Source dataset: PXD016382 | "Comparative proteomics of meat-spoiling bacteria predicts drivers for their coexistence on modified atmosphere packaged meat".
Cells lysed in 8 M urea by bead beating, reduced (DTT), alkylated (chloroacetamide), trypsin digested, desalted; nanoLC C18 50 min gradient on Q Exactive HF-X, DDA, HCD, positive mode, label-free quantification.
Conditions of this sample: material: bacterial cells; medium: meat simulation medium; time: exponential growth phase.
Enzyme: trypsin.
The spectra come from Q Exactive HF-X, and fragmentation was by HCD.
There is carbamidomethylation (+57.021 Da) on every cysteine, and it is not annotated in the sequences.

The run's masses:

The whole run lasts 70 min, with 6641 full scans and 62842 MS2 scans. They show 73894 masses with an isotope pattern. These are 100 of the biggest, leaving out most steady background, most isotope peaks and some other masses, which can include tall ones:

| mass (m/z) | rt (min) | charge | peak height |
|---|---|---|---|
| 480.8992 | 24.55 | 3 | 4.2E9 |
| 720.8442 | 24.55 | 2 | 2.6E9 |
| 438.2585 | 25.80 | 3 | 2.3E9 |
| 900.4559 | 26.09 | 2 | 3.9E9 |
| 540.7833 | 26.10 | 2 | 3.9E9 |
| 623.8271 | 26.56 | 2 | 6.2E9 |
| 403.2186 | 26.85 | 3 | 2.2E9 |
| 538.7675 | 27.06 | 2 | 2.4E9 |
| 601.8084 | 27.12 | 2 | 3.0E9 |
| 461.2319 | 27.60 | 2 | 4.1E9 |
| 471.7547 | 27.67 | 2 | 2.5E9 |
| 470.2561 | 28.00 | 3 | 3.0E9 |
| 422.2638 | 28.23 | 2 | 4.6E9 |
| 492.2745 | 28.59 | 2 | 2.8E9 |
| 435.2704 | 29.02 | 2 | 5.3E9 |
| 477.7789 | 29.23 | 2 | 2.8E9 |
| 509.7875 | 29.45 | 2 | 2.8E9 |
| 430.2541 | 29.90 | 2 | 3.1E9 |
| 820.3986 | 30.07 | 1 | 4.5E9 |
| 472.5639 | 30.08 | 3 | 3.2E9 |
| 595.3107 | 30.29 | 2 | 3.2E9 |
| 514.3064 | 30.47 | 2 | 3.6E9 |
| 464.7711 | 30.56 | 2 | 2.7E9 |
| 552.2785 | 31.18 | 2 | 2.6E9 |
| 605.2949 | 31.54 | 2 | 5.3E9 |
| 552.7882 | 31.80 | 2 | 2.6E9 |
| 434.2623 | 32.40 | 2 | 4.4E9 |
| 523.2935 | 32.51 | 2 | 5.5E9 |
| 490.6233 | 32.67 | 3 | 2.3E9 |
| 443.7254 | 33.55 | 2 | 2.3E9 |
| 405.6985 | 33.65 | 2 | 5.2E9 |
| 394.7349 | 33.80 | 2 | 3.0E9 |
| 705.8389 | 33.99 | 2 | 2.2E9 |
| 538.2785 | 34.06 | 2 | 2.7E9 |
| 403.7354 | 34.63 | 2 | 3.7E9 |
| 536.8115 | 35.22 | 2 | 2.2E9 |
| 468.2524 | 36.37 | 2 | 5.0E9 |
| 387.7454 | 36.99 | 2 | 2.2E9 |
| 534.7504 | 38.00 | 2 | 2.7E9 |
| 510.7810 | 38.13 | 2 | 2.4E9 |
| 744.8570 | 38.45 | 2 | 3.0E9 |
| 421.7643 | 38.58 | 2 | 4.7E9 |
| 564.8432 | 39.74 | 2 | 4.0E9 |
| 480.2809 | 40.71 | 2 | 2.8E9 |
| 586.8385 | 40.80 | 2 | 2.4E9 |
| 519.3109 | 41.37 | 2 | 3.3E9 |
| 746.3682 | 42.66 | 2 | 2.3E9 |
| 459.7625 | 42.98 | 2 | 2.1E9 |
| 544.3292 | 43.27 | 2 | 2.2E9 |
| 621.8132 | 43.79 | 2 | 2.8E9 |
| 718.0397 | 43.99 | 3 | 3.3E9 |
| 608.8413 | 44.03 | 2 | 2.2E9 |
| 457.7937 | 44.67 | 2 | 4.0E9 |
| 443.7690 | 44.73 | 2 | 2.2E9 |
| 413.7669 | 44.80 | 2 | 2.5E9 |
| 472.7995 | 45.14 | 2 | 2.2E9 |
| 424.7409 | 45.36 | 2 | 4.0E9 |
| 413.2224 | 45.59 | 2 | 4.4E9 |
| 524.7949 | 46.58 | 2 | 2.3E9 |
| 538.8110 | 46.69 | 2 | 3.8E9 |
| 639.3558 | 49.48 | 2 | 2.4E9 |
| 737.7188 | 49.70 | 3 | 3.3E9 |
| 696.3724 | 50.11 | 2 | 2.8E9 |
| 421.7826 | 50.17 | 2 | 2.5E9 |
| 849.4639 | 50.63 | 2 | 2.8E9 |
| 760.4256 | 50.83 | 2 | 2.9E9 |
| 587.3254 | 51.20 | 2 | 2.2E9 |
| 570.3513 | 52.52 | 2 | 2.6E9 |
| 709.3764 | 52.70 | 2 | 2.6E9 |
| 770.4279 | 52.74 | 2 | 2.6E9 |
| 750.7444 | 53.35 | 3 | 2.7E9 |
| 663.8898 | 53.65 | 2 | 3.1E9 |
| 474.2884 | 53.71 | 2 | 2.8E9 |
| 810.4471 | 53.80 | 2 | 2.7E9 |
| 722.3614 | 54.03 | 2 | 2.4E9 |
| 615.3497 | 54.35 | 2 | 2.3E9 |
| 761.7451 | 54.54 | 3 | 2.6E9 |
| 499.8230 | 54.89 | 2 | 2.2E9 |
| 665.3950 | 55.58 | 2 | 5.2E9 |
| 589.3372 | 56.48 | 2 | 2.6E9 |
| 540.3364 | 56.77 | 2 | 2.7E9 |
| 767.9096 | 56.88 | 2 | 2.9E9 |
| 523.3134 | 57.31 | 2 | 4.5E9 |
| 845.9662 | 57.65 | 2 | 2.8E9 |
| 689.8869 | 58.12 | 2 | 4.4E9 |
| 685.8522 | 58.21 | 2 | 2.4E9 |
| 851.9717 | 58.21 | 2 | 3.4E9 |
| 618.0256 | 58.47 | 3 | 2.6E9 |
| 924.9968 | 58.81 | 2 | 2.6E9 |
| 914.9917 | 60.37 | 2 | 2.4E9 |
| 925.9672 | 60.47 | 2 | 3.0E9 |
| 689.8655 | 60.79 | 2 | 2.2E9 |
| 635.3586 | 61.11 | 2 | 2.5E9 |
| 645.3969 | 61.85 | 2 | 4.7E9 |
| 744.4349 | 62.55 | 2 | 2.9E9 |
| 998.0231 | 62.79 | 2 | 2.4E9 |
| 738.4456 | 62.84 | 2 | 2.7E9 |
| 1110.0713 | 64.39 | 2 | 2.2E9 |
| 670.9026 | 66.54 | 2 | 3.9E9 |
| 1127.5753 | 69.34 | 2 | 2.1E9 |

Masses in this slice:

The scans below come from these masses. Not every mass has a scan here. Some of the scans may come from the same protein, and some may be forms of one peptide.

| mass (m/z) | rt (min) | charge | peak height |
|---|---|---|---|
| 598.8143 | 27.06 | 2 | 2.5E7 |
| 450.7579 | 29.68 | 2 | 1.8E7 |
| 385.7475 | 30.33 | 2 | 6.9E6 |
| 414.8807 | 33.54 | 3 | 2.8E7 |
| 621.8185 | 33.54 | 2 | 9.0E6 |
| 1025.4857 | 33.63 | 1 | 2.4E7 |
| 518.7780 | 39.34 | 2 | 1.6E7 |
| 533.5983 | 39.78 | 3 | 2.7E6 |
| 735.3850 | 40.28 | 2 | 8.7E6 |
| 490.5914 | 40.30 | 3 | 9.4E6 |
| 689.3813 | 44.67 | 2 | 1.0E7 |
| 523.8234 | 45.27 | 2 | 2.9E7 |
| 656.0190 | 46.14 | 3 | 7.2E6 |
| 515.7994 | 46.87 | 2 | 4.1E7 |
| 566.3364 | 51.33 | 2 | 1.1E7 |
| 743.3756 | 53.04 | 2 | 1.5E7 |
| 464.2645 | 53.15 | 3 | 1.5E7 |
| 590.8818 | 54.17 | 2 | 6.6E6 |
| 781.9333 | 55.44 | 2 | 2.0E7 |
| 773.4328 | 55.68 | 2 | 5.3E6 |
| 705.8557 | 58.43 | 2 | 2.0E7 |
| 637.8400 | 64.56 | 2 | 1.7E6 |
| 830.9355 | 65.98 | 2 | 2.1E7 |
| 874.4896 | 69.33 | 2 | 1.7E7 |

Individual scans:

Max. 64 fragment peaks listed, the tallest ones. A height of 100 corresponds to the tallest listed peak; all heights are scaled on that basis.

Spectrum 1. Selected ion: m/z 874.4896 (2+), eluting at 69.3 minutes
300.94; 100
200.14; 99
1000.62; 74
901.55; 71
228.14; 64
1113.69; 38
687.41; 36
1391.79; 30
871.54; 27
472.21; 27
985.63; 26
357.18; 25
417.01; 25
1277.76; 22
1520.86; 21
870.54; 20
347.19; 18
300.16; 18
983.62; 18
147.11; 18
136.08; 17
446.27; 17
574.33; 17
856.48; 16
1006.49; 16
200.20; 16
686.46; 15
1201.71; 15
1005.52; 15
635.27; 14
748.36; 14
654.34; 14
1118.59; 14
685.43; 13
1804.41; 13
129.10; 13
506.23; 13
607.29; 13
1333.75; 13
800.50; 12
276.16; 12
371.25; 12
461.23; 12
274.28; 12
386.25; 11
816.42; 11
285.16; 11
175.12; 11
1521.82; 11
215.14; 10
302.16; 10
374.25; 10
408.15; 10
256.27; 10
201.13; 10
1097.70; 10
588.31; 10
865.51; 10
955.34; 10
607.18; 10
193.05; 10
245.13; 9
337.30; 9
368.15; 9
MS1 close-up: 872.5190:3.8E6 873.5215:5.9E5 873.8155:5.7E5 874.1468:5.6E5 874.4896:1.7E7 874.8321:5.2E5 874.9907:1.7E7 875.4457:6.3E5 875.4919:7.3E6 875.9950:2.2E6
Rank 1: NLEDYLVTLIQVAEK
P(correct): 99%
Annotated peaks: y1 at 147.11; y2 at 276.16; y3 at 347.19; y4 at 446.27; y5 at 574.33; y6 at 687.41; y7 at 800.50; y8 at 901.55; y9 at 1000.62; y10 at 1113.69; y12 at 1391.79; y13 at 1520.86; b2 at 228.14; b3 at 357.18; b4 at 472.21; b5 at 635.27; b6 at 748.36; y1-H2O at 129.10; a2 at 200.14; internal VT at 201.13; internal TL at 215.14; internal VAE at 300.16; internal EDY at 408.15; imm Y at 136.08

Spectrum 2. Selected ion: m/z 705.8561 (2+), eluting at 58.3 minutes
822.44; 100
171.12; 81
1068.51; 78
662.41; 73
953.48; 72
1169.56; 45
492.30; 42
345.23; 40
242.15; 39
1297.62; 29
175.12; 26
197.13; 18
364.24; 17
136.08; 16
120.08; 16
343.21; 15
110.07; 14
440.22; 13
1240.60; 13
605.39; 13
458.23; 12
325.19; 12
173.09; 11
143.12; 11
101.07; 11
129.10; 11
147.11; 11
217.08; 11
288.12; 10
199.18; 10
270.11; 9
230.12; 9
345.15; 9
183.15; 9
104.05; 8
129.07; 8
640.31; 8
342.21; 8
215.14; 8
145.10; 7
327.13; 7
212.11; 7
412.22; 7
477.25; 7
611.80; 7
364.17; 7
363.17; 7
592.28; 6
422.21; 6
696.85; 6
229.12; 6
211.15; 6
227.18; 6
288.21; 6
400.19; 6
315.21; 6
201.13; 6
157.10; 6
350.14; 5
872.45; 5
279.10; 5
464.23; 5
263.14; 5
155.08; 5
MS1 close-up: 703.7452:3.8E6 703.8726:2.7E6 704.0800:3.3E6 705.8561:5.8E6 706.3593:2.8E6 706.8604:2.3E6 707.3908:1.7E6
Rank 1: LGATDMCGLFGLR
P(correct): 99%
Annotated peaks: y1 at 175.12; y2 at 288.21; y3 at 345.23; y4 at 492.30; y5 at 605.39; y6 at 662.41; y7 at 822.44; y8 at 953.48; y9 at 1068.51; y10 at 1169.56; y11 at 1240.60; y12 at 1297.62; b2 at 171.12; b3 at 242.15; b4 at 343.21; b5 at 458.23; y11-H2O 2+ at 611.80; y12-H2O 2+ at 640.31; b4-H2O at 325.19; b5-H2O at 440.22; a2 at 143.12; a4 at 315.21; prec-H2O 2+ at 696.85; internal GA-CO at 101.07; internal GA at 129.07; internal AT-CO at 145.10; internal AT-H2O at 155.08; internal AT at 173.09; internal GAT-H2O at 212.11; internal TD at 217.08; internal GAT at 230.12; internal ATD-H2O at 270.11; internal ATD at 288.12; imm M at 104.05; imm F at 120.08

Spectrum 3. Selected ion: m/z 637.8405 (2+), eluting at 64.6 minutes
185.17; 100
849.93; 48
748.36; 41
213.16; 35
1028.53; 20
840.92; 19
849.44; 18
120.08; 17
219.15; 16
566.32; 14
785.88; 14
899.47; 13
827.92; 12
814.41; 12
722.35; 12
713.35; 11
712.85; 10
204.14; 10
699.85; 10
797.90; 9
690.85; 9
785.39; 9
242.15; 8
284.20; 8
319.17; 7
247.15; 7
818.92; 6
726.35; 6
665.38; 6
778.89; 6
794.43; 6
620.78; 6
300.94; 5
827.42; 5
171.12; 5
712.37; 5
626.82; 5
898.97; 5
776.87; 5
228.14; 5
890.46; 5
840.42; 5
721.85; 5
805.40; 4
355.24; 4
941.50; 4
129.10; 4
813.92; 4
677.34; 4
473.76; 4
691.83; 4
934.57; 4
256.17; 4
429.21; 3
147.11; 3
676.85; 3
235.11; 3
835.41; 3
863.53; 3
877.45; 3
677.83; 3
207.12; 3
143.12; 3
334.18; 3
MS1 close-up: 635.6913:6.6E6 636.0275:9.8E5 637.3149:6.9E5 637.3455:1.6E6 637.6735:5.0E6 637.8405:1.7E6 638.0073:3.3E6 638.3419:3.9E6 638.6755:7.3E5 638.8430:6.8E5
Rank 1: VFSFEVPFFR
P(correct): 90%
Annotated peaks: y4 at 566.32; y5 at 665.38; y6 at 794.43; y7 at 941.50; y8 at 1028.53; b2 at 247.15; b3 at 334.18; a2 at 219.15; imm F at 120.08

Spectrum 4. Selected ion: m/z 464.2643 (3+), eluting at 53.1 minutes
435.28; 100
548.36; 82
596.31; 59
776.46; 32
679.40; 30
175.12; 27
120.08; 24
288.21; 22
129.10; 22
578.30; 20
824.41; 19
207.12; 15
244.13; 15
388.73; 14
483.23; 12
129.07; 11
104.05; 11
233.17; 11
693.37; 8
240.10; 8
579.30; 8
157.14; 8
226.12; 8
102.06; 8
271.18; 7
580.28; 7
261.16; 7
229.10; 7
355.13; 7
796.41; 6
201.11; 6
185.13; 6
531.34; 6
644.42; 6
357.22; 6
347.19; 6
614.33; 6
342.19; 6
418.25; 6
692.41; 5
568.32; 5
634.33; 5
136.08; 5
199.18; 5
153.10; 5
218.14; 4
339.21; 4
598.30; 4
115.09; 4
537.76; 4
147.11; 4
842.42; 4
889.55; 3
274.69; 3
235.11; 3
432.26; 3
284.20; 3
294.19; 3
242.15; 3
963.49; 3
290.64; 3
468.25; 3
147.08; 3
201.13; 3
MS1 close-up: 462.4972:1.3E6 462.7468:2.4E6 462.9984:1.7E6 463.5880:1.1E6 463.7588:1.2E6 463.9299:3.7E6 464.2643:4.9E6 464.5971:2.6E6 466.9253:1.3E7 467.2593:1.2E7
Rank 1: EQDKLPMIFIR as its M+1 isotope
P(correct): 99%
Annotated peaks: y1 at 175.12; y2 at 288.21; y3 at 435.28; y3 2+ at 218.14; y4 at 548.36; y4 2+ at 274.69; y5 at 679.40; y6 at 776.46; y6 2+ at 388.73; y7 at 889.55; b5 at 614.33; b7 at 842.42; y2-NH3 at 271.18; y3-NH3 at 418.25; y4-NH3 at 531.34; b2-H2O at 240.10; b3-H2O at 355.13; b4-H2O at 483.23; b5-H2O at 596.31; b6-H2O at 693.37; b6-H2O 2+ at 347.19; b7-H2O at 824.41; a1 at 102.06; internal PM-CO at 201.11; internal PM at 229.10; internal IF-CO at 233.17; internal DK at 244.13; internal IF at 261.16; internal LPM at 342.19; internal DKL at 357.22; imm M at 104.05; imm F at 120.08

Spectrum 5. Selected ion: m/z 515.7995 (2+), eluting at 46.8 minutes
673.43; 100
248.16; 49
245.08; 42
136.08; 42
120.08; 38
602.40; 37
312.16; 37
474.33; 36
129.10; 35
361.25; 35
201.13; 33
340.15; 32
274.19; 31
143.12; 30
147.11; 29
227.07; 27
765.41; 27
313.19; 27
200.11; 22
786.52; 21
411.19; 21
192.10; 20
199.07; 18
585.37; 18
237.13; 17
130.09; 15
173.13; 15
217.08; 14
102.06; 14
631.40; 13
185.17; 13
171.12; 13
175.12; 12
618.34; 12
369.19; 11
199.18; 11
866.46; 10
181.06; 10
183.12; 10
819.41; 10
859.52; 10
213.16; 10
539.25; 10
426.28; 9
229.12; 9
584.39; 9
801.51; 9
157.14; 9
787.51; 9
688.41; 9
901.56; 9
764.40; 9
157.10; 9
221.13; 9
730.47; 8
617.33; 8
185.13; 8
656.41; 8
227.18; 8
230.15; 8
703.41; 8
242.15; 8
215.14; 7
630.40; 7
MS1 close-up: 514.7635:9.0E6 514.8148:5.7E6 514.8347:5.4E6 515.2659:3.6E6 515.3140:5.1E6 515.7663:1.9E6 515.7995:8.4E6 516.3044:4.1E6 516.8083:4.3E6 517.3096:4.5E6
Rank 1: EDIAQIITK
P(correct): 99%
Annotated peaks: y1 at 147.11; y2 at 248.16; y3 at 361.25; y4 at 474.33; y5 at 602.40; y6 at 673.43; y7 at 786.52; b2 at 245.08; y1-H2O at 129.10; y1-NH3 at 130.09; y2-H2O at 230.15; y5-H2O at 584.39; y5-NH3 at 585.37; y6-NH3 at 656.41; b2-H2O at 227.07; b3-H2O at 340.15; b4-H2O at 411.19; b5-H2O at 539.25; a1 at 102.06; a2 at 217.08; internal IA-CO at 157.14; internal IA at 185.13; internal II-CO at 199.18; internal AQ at 200.11; internal DI-CO at 201.13; internal IT at 215.14; internal II at 227.18; internal DI at 229.12; internal QI at 242.15; internal IAQ at 313.19; internal IAQI at 426.28

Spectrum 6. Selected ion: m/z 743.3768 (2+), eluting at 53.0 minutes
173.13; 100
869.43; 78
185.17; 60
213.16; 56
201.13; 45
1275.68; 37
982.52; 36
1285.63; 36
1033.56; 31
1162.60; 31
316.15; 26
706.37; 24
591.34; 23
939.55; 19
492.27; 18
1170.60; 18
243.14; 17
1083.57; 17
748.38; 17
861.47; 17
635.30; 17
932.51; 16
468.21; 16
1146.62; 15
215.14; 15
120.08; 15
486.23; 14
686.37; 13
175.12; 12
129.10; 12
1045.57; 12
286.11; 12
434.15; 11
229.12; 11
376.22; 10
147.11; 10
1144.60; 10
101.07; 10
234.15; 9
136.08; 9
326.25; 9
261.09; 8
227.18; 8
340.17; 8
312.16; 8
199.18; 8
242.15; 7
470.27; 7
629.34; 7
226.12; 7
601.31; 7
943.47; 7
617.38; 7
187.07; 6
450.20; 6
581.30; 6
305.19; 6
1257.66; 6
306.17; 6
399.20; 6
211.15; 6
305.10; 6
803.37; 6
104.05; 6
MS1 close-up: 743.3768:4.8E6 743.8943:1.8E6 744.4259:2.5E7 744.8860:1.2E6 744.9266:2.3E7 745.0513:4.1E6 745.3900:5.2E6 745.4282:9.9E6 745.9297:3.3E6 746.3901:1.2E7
Rank 1: SIDSTIYDVSVMR
P(correct): 99%
Annotated peaks: y1 at 175.12; y2 at 306.17; y4 at 492.27; y5 at 591.34; y6 at 706.37; y7 at 869.43; y8 at 982.52; y9 at 1083.57; y10 at 1170.60; y11 at 1285.63; b2 at 201.13; b3 at 316.15; b5-H2O at 486.23; a2 at 173.13; internal TI at 215.14; internal ID at 229.12; imm M at 104.05; imm Y at 136.08

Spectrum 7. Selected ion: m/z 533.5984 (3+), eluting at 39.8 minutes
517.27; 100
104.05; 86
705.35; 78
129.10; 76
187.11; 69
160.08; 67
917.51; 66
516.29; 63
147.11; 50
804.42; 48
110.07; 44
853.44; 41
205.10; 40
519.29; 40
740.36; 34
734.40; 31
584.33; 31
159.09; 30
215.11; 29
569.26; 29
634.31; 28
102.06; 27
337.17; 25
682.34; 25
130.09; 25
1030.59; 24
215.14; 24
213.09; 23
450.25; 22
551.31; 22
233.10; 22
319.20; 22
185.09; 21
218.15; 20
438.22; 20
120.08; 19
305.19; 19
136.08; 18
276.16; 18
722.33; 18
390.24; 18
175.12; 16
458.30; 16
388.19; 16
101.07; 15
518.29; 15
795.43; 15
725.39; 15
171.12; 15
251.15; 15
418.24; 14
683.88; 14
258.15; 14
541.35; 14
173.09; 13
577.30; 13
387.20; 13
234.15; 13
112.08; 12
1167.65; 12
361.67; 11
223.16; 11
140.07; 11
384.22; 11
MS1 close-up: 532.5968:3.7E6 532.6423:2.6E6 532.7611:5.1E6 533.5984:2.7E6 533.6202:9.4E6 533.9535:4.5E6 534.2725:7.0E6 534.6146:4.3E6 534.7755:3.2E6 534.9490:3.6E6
Rank 1: no reliable match

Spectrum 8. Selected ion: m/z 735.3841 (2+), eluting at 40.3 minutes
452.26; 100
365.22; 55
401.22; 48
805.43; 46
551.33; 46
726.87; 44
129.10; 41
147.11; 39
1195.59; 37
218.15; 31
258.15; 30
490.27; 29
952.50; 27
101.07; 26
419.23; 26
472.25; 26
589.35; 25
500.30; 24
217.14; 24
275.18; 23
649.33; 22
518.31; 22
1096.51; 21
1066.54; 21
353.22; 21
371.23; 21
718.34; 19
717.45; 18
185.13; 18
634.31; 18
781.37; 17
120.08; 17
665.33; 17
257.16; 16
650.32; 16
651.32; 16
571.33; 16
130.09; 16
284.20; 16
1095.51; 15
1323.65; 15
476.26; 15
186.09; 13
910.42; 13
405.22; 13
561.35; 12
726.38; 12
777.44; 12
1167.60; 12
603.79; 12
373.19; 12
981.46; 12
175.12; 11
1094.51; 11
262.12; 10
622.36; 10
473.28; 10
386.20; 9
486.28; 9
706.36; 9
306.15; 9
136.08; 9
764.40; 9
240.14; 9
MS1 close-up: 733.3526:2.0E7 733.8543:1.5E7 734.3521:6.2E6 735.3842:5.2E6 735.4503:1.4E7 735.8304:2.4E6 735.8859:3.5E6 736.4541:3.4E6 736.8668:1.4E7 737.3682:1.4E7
Rank 1: RSEIYGVFNEQK
P(correct): 99%
Annotated peaks: y1 at 147.11; y2 at 275.18; y5 at 665.33; y6 at 764.40; b3 at 373.19; b4 at 486.28; b6 at 706.36; b7 at 805.43; b8 at 952.50; b9 at 1066.54; b10 at 1195.59; b11 at 1323.65; y1-H2O at 129.10; y1-NH3 at 130.09; y2-H2O at 257.16; y2-NH3 at 258.15; a7 at 777.44; a10 at 1167.60; prec-H2O 2+ at 726.38; prec-NH3 2+ at 726.87; imm Q at 101.07; imm F at 120.08; imm Y at 136.08

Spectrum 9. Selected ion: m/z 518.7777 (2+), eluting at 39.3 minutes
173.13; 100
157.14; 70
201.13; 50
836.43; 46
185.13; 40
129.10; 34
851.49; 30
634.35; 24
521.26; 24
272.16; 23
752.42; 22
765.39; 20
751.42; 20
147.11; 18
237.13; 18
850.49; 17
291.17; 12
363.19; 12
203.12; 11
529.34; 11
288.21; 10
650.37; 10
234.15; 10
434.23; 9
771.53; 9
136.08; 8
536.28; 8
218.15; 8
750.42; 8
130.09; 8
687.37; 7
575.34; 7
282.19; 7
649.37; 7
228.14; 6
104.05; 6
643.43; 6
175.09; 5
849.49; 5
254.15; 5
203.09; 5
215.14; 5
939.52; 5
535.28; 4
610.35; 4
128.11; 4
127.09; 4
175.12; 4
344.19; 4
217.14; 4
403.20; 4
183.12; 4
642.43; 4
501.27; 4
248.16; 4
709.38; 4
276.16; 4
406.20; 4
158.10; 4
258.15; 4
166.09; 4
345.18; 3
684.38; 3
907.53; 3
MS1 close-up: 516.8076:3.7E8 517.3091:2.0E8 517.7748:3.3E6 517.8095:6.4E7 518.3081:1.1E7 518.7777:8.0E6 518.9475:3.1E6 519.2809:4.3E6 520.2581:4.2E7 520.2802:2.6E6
Rank 1: SLAMISASEK
P(correct): 99%
Annotated peaks: y1 at 147.11; y2 at 276.16; y3 at 363.19; y4 at 434.23; y5 at 521.26; y6 at 634.35; y7 at 765.39; y8 at 836.43; b2 at 201.13; b3 at 272.16; b4 at 403.20; y1-H2O at 129.10; y1-NH3 at 130.09; y2-H2O at 258.15; y3-H2O at 345.18; b2-H2O at 183.12; b3-H2O at 254.15; a2 at 173.13; internal LA-CO at 157.14; internal AM-CO at 175.09; internal LA at 185.13; internal AM at 203.09; imm M at 104.05

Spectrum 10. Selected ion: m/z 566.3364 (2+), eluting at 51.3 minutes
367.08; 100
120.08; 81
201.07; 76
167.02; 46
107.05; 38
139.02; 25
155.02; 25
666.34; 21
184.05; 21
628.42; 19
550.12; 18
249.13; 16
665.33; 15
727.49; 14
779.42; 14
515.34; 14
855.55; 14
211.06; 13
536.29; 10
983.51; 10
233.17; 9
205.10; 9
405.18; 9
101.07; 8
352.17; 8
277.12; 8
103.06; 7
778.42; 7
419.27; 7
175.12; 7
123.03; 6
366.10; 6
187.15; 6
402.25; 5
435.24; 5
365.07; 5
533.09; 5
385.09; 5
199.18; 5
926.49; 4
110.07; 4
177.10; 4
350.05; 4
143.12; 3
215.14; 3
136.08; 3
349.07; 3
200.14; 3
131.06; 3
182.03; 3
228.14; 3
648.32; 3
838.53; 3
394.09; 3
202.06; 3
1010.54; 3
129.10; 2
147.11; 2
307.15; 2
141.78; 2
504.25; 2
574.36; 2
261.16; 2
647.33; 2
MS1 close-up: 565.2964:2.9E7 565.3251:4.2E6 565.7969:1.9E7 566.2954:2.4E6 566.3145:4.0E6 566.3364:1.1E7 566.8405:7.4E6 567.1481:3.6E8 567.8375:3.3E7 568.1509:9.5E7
Rank 1: FEQVILNIR
P(correct): 99%
Annotated peaks: y1 at 175.12; y3 at 402.25; y4 at 515.34; y5 at 628.42; y6 at 727.49; y7 at 855.55; b2 at 277.12; b3 at 405.18; b4 at 504.25; y7-NH3 at 838.53; a2 at 249.13; imm Q at 101.07; imm F at 120.08
Another precursor seems to contribute: FGFIETPYR [z=2] - b2 at 205.10; b3 at 352.17; y3 at 435.24; y4 at 536.29; y5 at 665.33; y6 at 778.42

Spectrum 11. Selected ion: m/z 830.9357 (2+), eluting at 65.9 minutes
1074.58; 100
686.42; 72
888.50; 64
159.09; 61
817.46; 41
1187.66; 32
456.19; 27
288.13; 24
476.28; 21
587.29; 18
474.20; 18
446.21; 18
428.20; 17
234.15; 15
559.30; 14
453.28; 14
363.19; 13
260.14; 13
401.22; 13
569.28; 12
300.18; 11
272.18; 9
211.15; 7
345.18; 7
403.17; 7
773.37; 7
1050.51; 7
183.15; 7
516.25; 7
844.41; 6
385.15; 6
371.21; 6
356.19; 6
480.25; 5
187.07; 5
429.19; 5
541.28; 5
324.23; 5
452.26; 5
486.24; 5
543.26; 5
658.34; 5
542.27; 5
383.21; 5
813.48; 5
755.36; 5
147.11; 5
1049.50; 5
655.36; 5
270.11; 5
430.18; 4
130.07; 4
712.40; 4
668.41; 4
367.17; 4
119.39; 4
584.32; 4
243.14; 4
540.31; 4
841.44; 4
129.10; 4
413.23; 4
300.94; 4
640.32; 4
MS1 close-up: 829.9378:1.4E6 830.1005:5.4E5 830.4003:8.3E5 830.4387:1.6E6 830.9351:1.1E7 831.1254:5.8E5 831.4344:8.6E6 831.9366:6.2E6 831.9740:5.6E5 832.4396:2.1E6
Rank 1: ADTWLWAMPILESK
P(correct): 99%
Annotated peaks: y1 at 147.11; y2 at 234.15; y3 at 363.19; y4 at 476.28; y6 at 686.42; y7 at 817.46; y8 at 888.50; y9 at 1074.58; y10 at 1187.66; b2 at 187.07; b4 at 474.20; b5 at 587.29; b6 at 773.37; b7 at 844.41; y1-H2O at 129.10; y3-H2O at 345.18; y6-H2O at 668.41; b3-H2O at 270.11; b4-H2O at 456.19; b5-H2O at 569.28; b6-H2O at 755.36; a4 at 446.21; a5 at 559.30; internal PI-CO at 183.15; internal PI at 211.15; internal LE at 243.14; internal WL-CO at 272.18; internal WL at 300.18; internal PIL at 324.23; internal LWA at 371.21; internal DTW-H2O at 385.15; internal TWL at 401.22; internal DTW at 403.17; internal AMPI at 413.23; internal PILE at 453.28; internal DTWL at 516.25; internal PILES at 540.31; imm W at 159.09

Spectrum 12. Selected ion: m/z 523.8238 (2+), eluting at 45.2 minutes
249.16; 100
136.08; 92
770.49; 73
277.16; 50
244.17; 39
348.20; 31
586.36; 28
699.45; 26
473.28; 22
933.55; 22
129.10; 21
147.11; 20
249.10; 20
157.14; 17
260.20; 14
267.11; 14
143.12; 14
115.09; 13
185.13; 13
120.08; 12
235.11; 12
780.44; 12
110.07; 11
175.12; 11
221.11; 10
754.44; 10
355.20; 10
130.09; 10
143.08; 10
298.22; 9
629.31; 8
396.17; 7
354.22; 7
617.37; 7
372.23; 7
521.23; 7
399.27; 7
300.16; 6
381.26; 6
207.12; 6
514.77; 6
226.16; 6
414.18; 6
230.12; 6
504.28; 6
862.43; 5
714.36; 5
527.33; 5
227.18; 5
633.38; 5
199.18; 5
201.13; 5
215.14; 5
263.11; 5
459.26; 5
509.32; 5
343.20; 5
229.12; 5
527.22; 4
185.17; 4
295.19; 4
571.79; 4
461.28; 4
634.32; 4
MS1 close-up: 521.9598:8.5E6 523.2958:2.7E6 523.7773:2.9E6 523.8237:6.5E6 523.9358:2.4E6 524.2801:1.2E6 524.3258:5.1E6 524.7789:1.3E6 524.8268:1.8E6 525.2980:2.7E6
Rank 1: IYALLTQPK
P(correct): 99%
Annotated peaks: y1 at 147.11; y2 at 244.17; y3 at 372.23; y4 at 473.28; y5 at 586.36; y6 at 699.45; y7 at 770.49; y8 at 933.55; b2 at 277.16; b3 at 348.20; b4 at 461.28; y1-H2O at 129.10; y1-NH3 at 130.09; y2-H2O at 226.16; y3-H2O at 354.22; y3-NH3 at 355.20; a2 at 249.16; internal AL-CO at 157.14; internal AL at 185.13; internal LL-CO at 199.18; internal YA-CO at 207.12; internal LT at 215.14; internal LL at 227.18; internal TQ at 230.12; internal YA at 235.11; internal ALL at 298.22; internal LTQ at 343.20; internal ALLT at 399.27; imm Y at 136.08

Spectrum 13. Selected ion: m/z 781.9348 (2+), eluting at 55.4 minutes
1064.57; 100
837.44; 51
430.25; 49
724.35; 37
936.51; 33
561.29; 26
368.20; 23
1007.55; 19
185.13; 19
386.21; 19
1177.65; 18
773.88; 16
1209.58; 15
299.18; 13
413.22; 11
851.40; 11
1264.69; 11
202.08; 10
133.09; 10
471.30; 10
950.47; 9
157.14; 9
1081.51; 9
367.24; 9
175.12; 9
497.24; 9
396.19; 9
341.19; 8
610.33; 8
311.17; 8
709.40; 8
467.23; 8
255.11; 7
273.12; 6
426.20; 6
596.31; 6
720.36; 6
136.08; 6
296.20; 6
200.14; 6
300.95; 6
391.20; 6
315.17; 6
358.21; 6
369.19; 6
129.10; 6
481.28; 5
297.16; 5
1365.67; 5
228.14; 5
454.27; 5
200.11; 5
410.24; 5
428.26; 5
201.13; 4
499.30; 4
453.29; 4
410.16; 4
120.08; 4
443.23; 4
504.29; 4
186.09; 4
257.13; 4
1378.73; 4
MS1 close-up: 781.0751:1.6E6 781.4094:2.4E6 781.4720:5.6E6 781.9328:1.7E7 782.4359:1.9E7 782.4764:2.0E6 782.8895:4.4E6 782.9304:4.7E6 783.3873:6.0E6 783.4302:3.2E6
Rank 1: IANSLGAVLYMPGTR
P(correct): 99%
Annotated peaks: y1 at 175.12; y4 at 430.25; y5 at 561.29; y6 at 724.35; y7 at 837.44; y8 at 936.51; y9 at 1007.55; y10 at 1064.57; y11 at 1177.65; y12 at 1264.69; y13 at 1378.73; b2 at 185.13; b3 at 299.18; b4 at 386.21; b5 at 499.30; y4-NH3 at 413.22; b4-H2O at 368.20; b5-H2O at 481.28; b7-NH3 at 610.33; b8-NH3 at 709.40; a2 at 157.14; a4 at 358.21; a5 at 471.30; internal AN at 186.09; internal SL at 201.13; internal NS at 202.08; internal GAV at 228.14; internal ANS-H2O at 255.11; internal ANS at 273.12; internal NSL-H2O at 297.16; internal NSL at 315.17; imm Y at 136.08
Another precursor seems to contribute: QAGVGAMVMSEISER [z=2] - b2 at 200.11; b3 at 257.13; y3 at 391.20; y4 at 504.29; y6 at 720.36; y7 at 851.40; y8 at 950.47; y9 at 1081.51; y11 at 1209.58; y13 at 1365.67

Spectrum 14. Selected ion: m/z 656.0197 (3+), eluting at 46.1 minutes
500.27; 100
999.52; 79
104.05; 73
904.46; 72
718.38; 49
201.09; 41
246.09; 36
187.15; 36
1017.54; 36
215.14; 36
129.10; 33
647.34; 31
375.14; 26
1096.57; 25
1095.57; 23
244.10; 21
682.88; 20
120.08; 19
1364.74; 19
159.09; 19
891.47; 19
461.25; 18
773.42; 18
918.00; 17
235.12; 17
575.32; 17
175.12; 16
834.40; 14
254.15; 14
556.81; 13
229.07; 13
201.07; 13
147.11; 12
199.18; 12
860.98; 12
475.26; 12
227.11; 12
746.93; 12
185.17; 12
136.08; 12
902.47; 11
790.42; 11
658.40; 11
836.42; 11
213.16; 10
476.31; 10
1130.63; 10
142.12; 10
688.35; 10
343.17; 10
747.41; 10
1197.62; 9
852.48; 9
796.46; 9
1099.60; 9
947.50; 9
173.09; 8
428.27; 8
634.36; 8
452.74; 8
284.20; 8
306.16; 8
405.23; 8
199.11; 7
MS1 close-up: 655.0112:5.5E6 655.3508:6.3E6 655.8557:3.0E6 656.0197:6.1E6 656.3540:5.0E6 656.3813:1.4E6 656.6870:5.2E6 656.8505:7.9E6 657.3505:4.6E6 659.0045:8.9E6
Rank 1: MNEVKPHLLWANQVMR
P(correct): 99%
Annotated peaks: y1 at 175.12; y2 at 306.16; y3 at 405.23; y5 at 647.34; y6 at 718.38; y7 at 904.46; y8 at 1017.54; y9 at 1130.63; y11 at 1364.74; y11 2+ at 682.88; y12 2+ at 746.93; y13 2+ at 796.46; y14 2+ at 860.98; y15 2+ at 918.00; b2 at 246.09; b3 at 375.14; b7 at 836.42; b8 2+ at 475.26; b2-NH3 at 229.07; internal NEV at 343.17; imm M at 104.05; imm W at 159.09
Another precursor seems to contribute: EALPEDAGEIIR [z=2] - b2 at 201.09; y6 at 658.40; y7 at 773.42; y8 at 902.47; y9 at 999.52

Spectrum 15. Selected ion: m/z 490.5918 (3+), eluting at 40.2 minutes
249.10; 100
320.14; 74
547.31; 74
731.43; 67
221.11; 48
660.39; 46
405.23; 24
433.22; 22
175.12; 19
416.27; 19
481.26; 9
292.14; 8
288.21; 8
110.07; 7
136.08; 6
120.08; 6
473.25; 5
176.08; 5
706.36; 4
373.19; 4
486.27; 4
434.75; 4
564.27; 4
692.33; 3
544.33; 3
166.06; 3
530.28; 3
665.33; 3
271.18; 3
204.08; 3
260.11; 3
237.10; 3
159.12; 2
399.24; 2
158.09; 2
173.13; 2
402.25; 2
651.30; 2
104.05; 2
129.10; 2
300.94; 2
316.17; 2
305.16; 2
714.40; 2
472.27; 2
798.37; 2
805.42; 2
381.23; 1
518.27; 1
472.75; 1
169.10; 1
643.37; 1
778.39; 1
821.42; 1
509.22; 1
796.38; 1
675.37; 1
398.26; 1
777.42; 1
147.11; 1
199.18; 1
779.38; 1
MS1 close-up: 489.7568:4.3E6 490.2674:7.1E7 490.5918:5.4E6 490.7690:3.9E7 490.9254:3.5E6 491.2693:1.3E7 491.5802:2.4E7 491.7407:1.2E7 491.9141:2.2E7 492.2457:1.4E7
The same neutral mass and time as scan 8, whose b3, b4, b6, b7 and y5 are here too. So it is probably the same peptide, although on its own this scan gives no match.
Rank 1: unknown

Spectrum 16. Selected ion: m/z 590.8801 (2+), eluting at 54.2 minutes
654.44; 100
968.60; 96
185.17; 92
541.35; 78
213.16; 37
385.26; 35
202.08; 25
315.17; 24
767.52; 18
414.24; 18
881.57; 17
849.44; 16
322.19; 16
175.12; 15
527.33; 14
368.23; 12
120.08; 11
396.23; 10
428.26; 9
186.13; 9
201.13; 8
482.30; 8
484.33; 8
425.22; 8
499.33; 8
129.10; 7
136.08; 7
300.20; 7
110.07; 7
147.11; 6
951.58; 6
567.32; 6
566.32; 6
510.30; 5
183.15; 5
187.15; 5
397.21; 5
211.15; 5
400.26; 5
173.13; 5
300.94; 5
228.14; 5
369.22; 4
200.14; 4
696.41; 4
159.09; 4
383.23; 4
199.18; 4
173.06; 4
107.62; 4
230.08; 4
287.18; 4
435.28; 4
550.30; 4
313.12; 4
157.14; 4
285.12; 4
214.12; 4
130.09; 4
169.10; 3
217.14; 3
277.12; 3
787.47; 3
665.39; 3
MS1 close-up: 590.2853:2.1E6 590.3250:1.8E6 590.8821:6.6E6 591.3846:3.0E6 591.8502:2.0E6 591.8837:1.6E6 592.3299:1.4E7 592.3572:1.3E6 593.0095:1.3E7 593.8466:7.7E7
Rank 1: VISNIIGVPLR
P(correct): 99%
Annotated peaks: y1 at 175.12; y3 at 385.26; y4 at 484.33; y5 at 541.35; y6 at 654.44; y7 at 767.52; y8 at 881.57; y9 at 968.60; b2 at 213.16; b3 at 300.20; b4 at 414.24; b5 at 527.33; y3-NH3 at 368.23; y9-NH3 at 951.58; b4-H2O at 396.23; b4-NH3 at 397.21; b5-NH3 at 510.30; a2 at 185.17; a5 at 499.33; internal IS-CO at 173.13; internal PL-CO at 183.15; internal NI-CO at 200.14; internal IS at 201.13; internal SN at 202.08; internal PL at 211.15; internal NI at 228.14; internal ISN at 315.17; internal ISNI at 428.26

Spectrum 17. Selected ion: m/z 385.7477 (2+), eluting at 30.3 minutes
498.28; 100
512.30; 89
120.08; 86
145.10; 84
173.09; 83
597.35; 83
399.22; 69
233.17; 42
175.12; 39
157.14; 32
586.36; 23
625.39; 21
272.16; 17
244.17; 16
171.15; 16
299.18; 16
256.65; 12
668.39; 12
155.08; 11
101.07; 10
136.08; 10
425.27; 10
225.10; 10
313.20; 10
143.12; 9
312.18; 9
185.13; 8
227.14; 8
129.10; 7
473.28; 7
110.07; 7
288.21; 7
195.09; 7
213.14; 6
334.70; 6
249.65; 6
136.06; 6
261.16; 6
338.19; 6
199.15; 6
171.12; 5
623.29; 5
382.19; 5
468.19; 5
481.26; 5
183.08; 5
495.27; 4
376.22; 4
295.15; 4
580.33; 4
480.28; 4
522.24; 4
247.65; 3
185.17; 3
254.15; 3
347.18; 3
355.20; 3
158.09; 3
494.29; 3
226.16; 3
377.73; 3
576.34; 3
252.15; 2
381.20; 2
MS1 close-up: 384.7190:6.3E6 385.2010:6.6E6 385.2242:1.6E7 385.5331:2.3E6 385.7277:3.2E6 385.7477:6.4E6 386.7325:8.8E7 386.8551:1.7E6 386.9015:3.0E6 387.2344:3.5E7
Against scan 12, the neutral mass is about 276.15 Da lighter. Recurring here: that scan's y2, y4 and y5. Shifted by that mass: scan 12's b4 to 185.13 (b2 here).
Rank 1: ALLTQPK
P(correct): 75%
Also possible: AIITQPK (confidence 10%)
The sequence fits with Ile and with Leu.
Annotated peaks (best match): y2 at 244.17; y4 at 473.28; y5 at 586.36; b2 at 185.13; y2-NH3 at 227.14; y3-NH3 at 355.20; a2 at 157.14

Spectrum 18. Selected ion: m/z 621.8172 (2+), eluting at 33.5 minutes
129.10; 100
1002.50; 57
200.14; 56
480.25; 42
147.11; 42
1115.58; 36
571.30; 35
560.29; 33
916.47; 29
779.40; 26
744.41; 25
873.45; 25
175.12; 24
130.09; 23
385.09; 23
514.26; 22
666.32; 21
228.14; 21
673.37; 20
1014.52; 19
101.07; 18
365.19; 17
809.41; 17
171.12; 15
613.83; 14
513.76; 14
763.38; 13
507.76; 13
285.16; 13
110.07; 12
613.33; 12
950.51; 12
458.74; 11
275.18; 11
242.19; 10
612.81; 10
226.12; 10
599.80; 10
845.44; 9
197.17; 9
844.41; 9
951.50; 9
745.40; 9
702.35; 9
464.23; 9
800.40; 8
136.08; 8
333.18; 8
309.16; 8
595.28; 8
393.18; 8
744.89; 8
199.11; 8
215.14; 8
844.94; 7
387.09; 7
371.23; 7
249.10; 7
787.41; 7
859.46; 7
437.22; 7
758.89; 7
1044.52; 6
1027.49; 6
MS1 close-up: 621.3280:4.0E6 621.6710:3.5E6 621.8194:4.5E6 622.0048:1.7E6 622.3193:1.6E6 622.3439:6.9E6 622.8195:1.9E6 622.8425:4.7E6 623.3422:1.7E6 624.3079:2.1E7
Rank 1: TPQHLADFGEK
P(correct): 99%
Annotated peaks: y1 at 147.11; y3 at 333.18; y4 at 480.25; y5 at 595.28; y6 at 666.32; y7 at 779.40; y8 at 916.47; y8 2+ at 458.74; y9 at 1044.52; y10 2+ at 571.30; b2 at 199.11; b4 at 464.23; b7 at 763.38; y1-H2O at 129.10; y1-NH3 at 130.09; y9-NH3 at 1027.49; y9-H2O 2+ at 513.76; y9-NH3 2+ at 514.26; b3-H2O at 309.16; b5-NH3 at 560.29; a2 at 171.12; prec-H2O 2+ at 612.81; internal HLAD at 437.22; imm Q at 101.07; imm H at 110.07
Another precursor seems to contribute: KLEEALGVNDR [z=2] - y1 at 175.12; b2 at 242.19; b3 at 371.23; y6 at 673.37; y7 at 744.41; y8 at 873.45; y9 at 1002.50; y10 at 1115.58

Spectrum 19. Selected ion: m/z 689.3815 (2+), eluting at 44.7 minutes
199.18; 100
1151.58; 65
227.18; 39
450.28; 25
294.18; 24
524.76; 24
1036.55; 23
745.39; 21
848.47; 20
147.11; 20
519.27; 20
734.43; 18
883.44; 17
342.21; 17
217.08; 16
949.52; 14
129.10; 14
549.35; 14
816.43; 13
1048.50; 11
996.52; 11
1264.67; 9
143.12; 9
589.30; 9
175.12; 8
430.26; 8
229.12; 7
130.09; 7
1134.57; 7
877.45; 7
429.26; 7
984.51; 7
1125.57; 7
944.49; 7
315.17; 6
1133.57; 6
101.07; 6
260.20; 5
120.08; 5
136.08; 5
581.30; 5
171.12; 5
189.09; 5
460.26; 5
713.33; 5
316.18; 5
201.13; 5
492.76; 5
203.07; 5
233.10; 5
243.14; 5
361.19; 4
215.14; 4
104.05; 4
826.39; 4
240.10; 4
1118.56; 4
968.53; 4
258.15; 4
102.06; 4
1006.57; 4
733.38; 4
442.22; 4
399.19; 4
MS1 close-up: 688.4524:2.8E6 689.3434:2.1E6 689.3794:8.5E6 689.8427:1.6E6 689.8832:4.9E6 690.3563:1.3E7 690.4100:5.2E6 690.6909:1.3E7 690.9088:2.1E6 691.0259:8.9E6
Rank 1: ILDSTNGQVGVFK
P(correct): 99%
Annotated peaks: y1 at 147.11; y2 at 294.18; y4 at 450.28; y5 at 549.35; y7 at 734.43; y8 at 848.47; y9 at 949.52; y10 at 1036.55; y11 at 1151.58; y12 at 1264.67; b2 at 227.18; b3 at 342.21; y1-H2O at 129.10; y1-NH3 at 130.09; y11-H2O at 1133.57; y11-NH3 at 1134.57; a2 at 199.18; internal ST at 189.09; internal LD-CO at 201.13; internal DS at 203.07; internal LD at 229.12; imm Q at 101.07; imm F at 120.08
Another precursor seems to contribute: RPNTDELGLEQAGVEVGER [z=3] - y1 at 175.12; y3 at 361.19; y4 at 460.26; y5 at 589.30; b6 at 713.33; y7 at 745.39; y8 at 816.43; b8 at 883.44; y9 at 944.49; b9 at 996.52; b10 at 1125.57

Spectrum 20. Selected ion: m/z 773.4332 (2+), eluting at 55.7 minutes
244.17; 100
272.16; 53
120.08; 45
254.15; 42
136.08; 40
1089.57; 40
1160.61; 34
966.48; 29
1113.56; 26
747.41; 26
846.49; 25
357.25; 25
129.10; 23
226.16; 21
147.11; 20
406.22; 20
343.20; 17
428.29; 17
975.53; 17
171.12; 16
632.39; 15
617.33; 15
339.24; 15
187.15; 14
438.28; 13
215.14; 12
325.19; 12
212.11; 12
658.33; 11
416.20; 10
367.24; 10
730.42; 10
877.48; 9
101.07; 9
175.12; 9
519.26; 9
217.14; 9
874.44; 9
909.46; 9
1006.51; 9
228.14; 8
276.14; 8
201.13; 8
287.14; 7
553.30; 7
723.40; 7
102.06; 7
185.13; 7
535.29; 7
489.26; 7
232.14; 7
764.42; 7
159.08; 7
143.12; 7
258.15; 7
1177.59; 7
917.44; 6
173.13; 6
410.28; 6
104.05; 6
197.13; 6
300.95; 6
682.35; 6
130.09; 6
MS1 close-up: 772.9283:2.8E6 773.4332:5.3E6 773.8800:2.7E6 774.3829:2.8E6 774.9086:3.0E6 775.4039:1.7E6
Rank 1: LGTLANEVN[Deamidated]GFALPK as its M+1 isotope
P(correct): 90%
Annotated peaks: y1 at 147.11; y2 at 244.17; y3 at 357.25; y4 at 428.29; y6 at 632.39; y7 at 747.41; y8 at 846.49; y9 at 975.53; y10 at 1089.57; y11 at 1160.61; b2 at 171.12; b3 at 272.16; y1-H2O at 129.10; y1-NH3 at 130.09; y2-H2O at 226.16; y3-H2O at 339.24; y4-H2O at 410.28; b3-H2O at 254.15; b4-H2O at 367.24; b5-H2O at 438.28; b6-NH3 at 553.30; b7-NH3 at 682.35; a2 at 143.12; prec-NH3 2+ at 764.42; internal GT at 159.08; internal LA at 185.13; internal TL-CO at 187.15; internal TL-H2O at 197.13; internal TL at 215.14; internal GFA at 276.14; internal GTLA at 343.20; imm E at 102.06; imm F at 120.08

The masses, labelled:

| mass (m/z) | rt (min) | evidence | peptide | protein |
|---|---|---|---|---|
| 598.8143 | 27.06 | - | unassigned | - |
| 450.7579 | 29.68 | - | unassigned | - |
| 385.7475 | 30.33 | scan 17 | ALLTQPK (I or L uncertain) | HpcH/HpaI aldolase/citrate lyase family protein (A0AAW9JWD8) |
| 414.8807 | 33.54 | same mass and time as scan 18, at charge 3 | TPQHLADFGEK | HpcH/HpaI aldolase/citrate lyase family protein (A0AAW9JWD8) |
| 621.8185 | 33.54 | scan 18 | TPQHLADFGEK | HpcH/HpaI aldolase/citrate lyase family protein (A0AAW9JWD8) |
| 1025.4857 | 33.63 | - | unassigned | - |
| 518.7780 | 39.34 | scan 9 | SLAMISASEK | HpcH/HpaI aldolase/citrate lyase family protein (A0AAW9JWD8) |
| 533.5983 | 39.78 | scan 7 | unassigned | - |
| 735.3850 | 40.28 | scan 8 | RSEIYGVFNEQK | HpcH/HpaI aldolase/citrate lyase family protein (A0AAW9JWD8) |
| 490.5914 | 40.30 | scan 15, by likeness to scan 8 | RSEIYGVFNEQK | HpcH/HpaI aldolase/citrate lyase family protein (A0AAW9JWD8) |
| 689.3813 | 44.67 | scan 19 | ILDSTNGQVGVFK | HpcH/HpaI aldolase/citrate lyase family protein (A0AAW9JWD8) |
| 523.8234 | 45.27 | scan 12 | IYALLTQPK | HpcH/HpaI aldolase/citrate lyase family protein (A0AAW9JWD8) |
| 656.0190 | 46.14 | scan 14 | MNEVKPHLLWANQVMR | HpcH/HpaI aldolase/citrate lyase family protein (A0AAW9JWD8) |
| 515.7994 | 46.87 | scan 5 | EDIAQIITK | HpcH/HpaI aldolase/citrate lyase family protein (A0AAW9JWD8) |
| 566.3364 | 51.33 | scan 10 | FEQVILNIR | HpcH/HpaI aldolase/citrate lyase family protein (A0AAW9JWD8) |
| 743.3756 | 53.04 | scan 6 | SIDSTIYDVSVMR | HpcH/HpaI aldolase/citrate lyase family protein (A0AAW9JWD8) |
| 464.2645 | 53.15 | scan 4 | EQDKLPMIFIR as its M+1 isotope | HpcH/HpaI aldolase/citrate lyase family protein (A0AAW9JWD8) |
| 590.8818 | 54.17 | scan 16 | VISNIIGVPLR | Folate family ECF transporter S component (A0AAW9K683) |
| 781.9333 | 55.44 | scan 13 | IANSLGAVLYMPGTR | HpcH/HpaI aldolase/citrate lyase family protein (A0AAW9JWD8) |
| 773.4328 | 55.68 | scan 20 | LGTLANEVN[Deamidated]GFALPK as its M+1 isotope | HpcH/HpaI aldolase/citrate lyase family protein (A0AAW9JWD8) |
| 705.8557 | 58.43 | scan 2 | LGATDMCGLFGLR | HpcH/HpaI aldolase/citrate lyase family protein (A0AAW9JWD8) |
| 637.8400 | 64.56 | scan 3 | VFSFEVPFFR | Folate family ECF transporter S component (A0AAW9K683) |
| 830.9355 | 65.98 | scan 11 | ADTWLWAMPILESK | HpcH/HpaI aldolase/citrate lyase family protein (A0AAW9JWD8) |
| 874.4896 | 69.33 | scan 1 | NLEDYLVTLIQVAEK | HpcH/HpaI aldolase/citrate lyase family protein (A0AAW9JWD8) |

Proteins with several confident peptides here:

- Scans 1, 2, 4, 5, 6, 8, 9, 10, 11, 12, 13, 14, 17, 18, 19 and 20: 16 peptides of HpcH/HpaI aldolase/citrate lyase family protein (RAK27_13175, A0AAW9JWD8). These scans cover residues 30-39, 42-65, 111-121, 124-149, 154-182, 197-227, 229-241, 349-361 and 368-395 of its 409 residues.
- Scans 3 and 16: 2 peptides of Folate family ECF transporter S component (RAK27_09620, A0AAW9K683). These scans cover residues 27-36 and 141-151 of its 172 residues.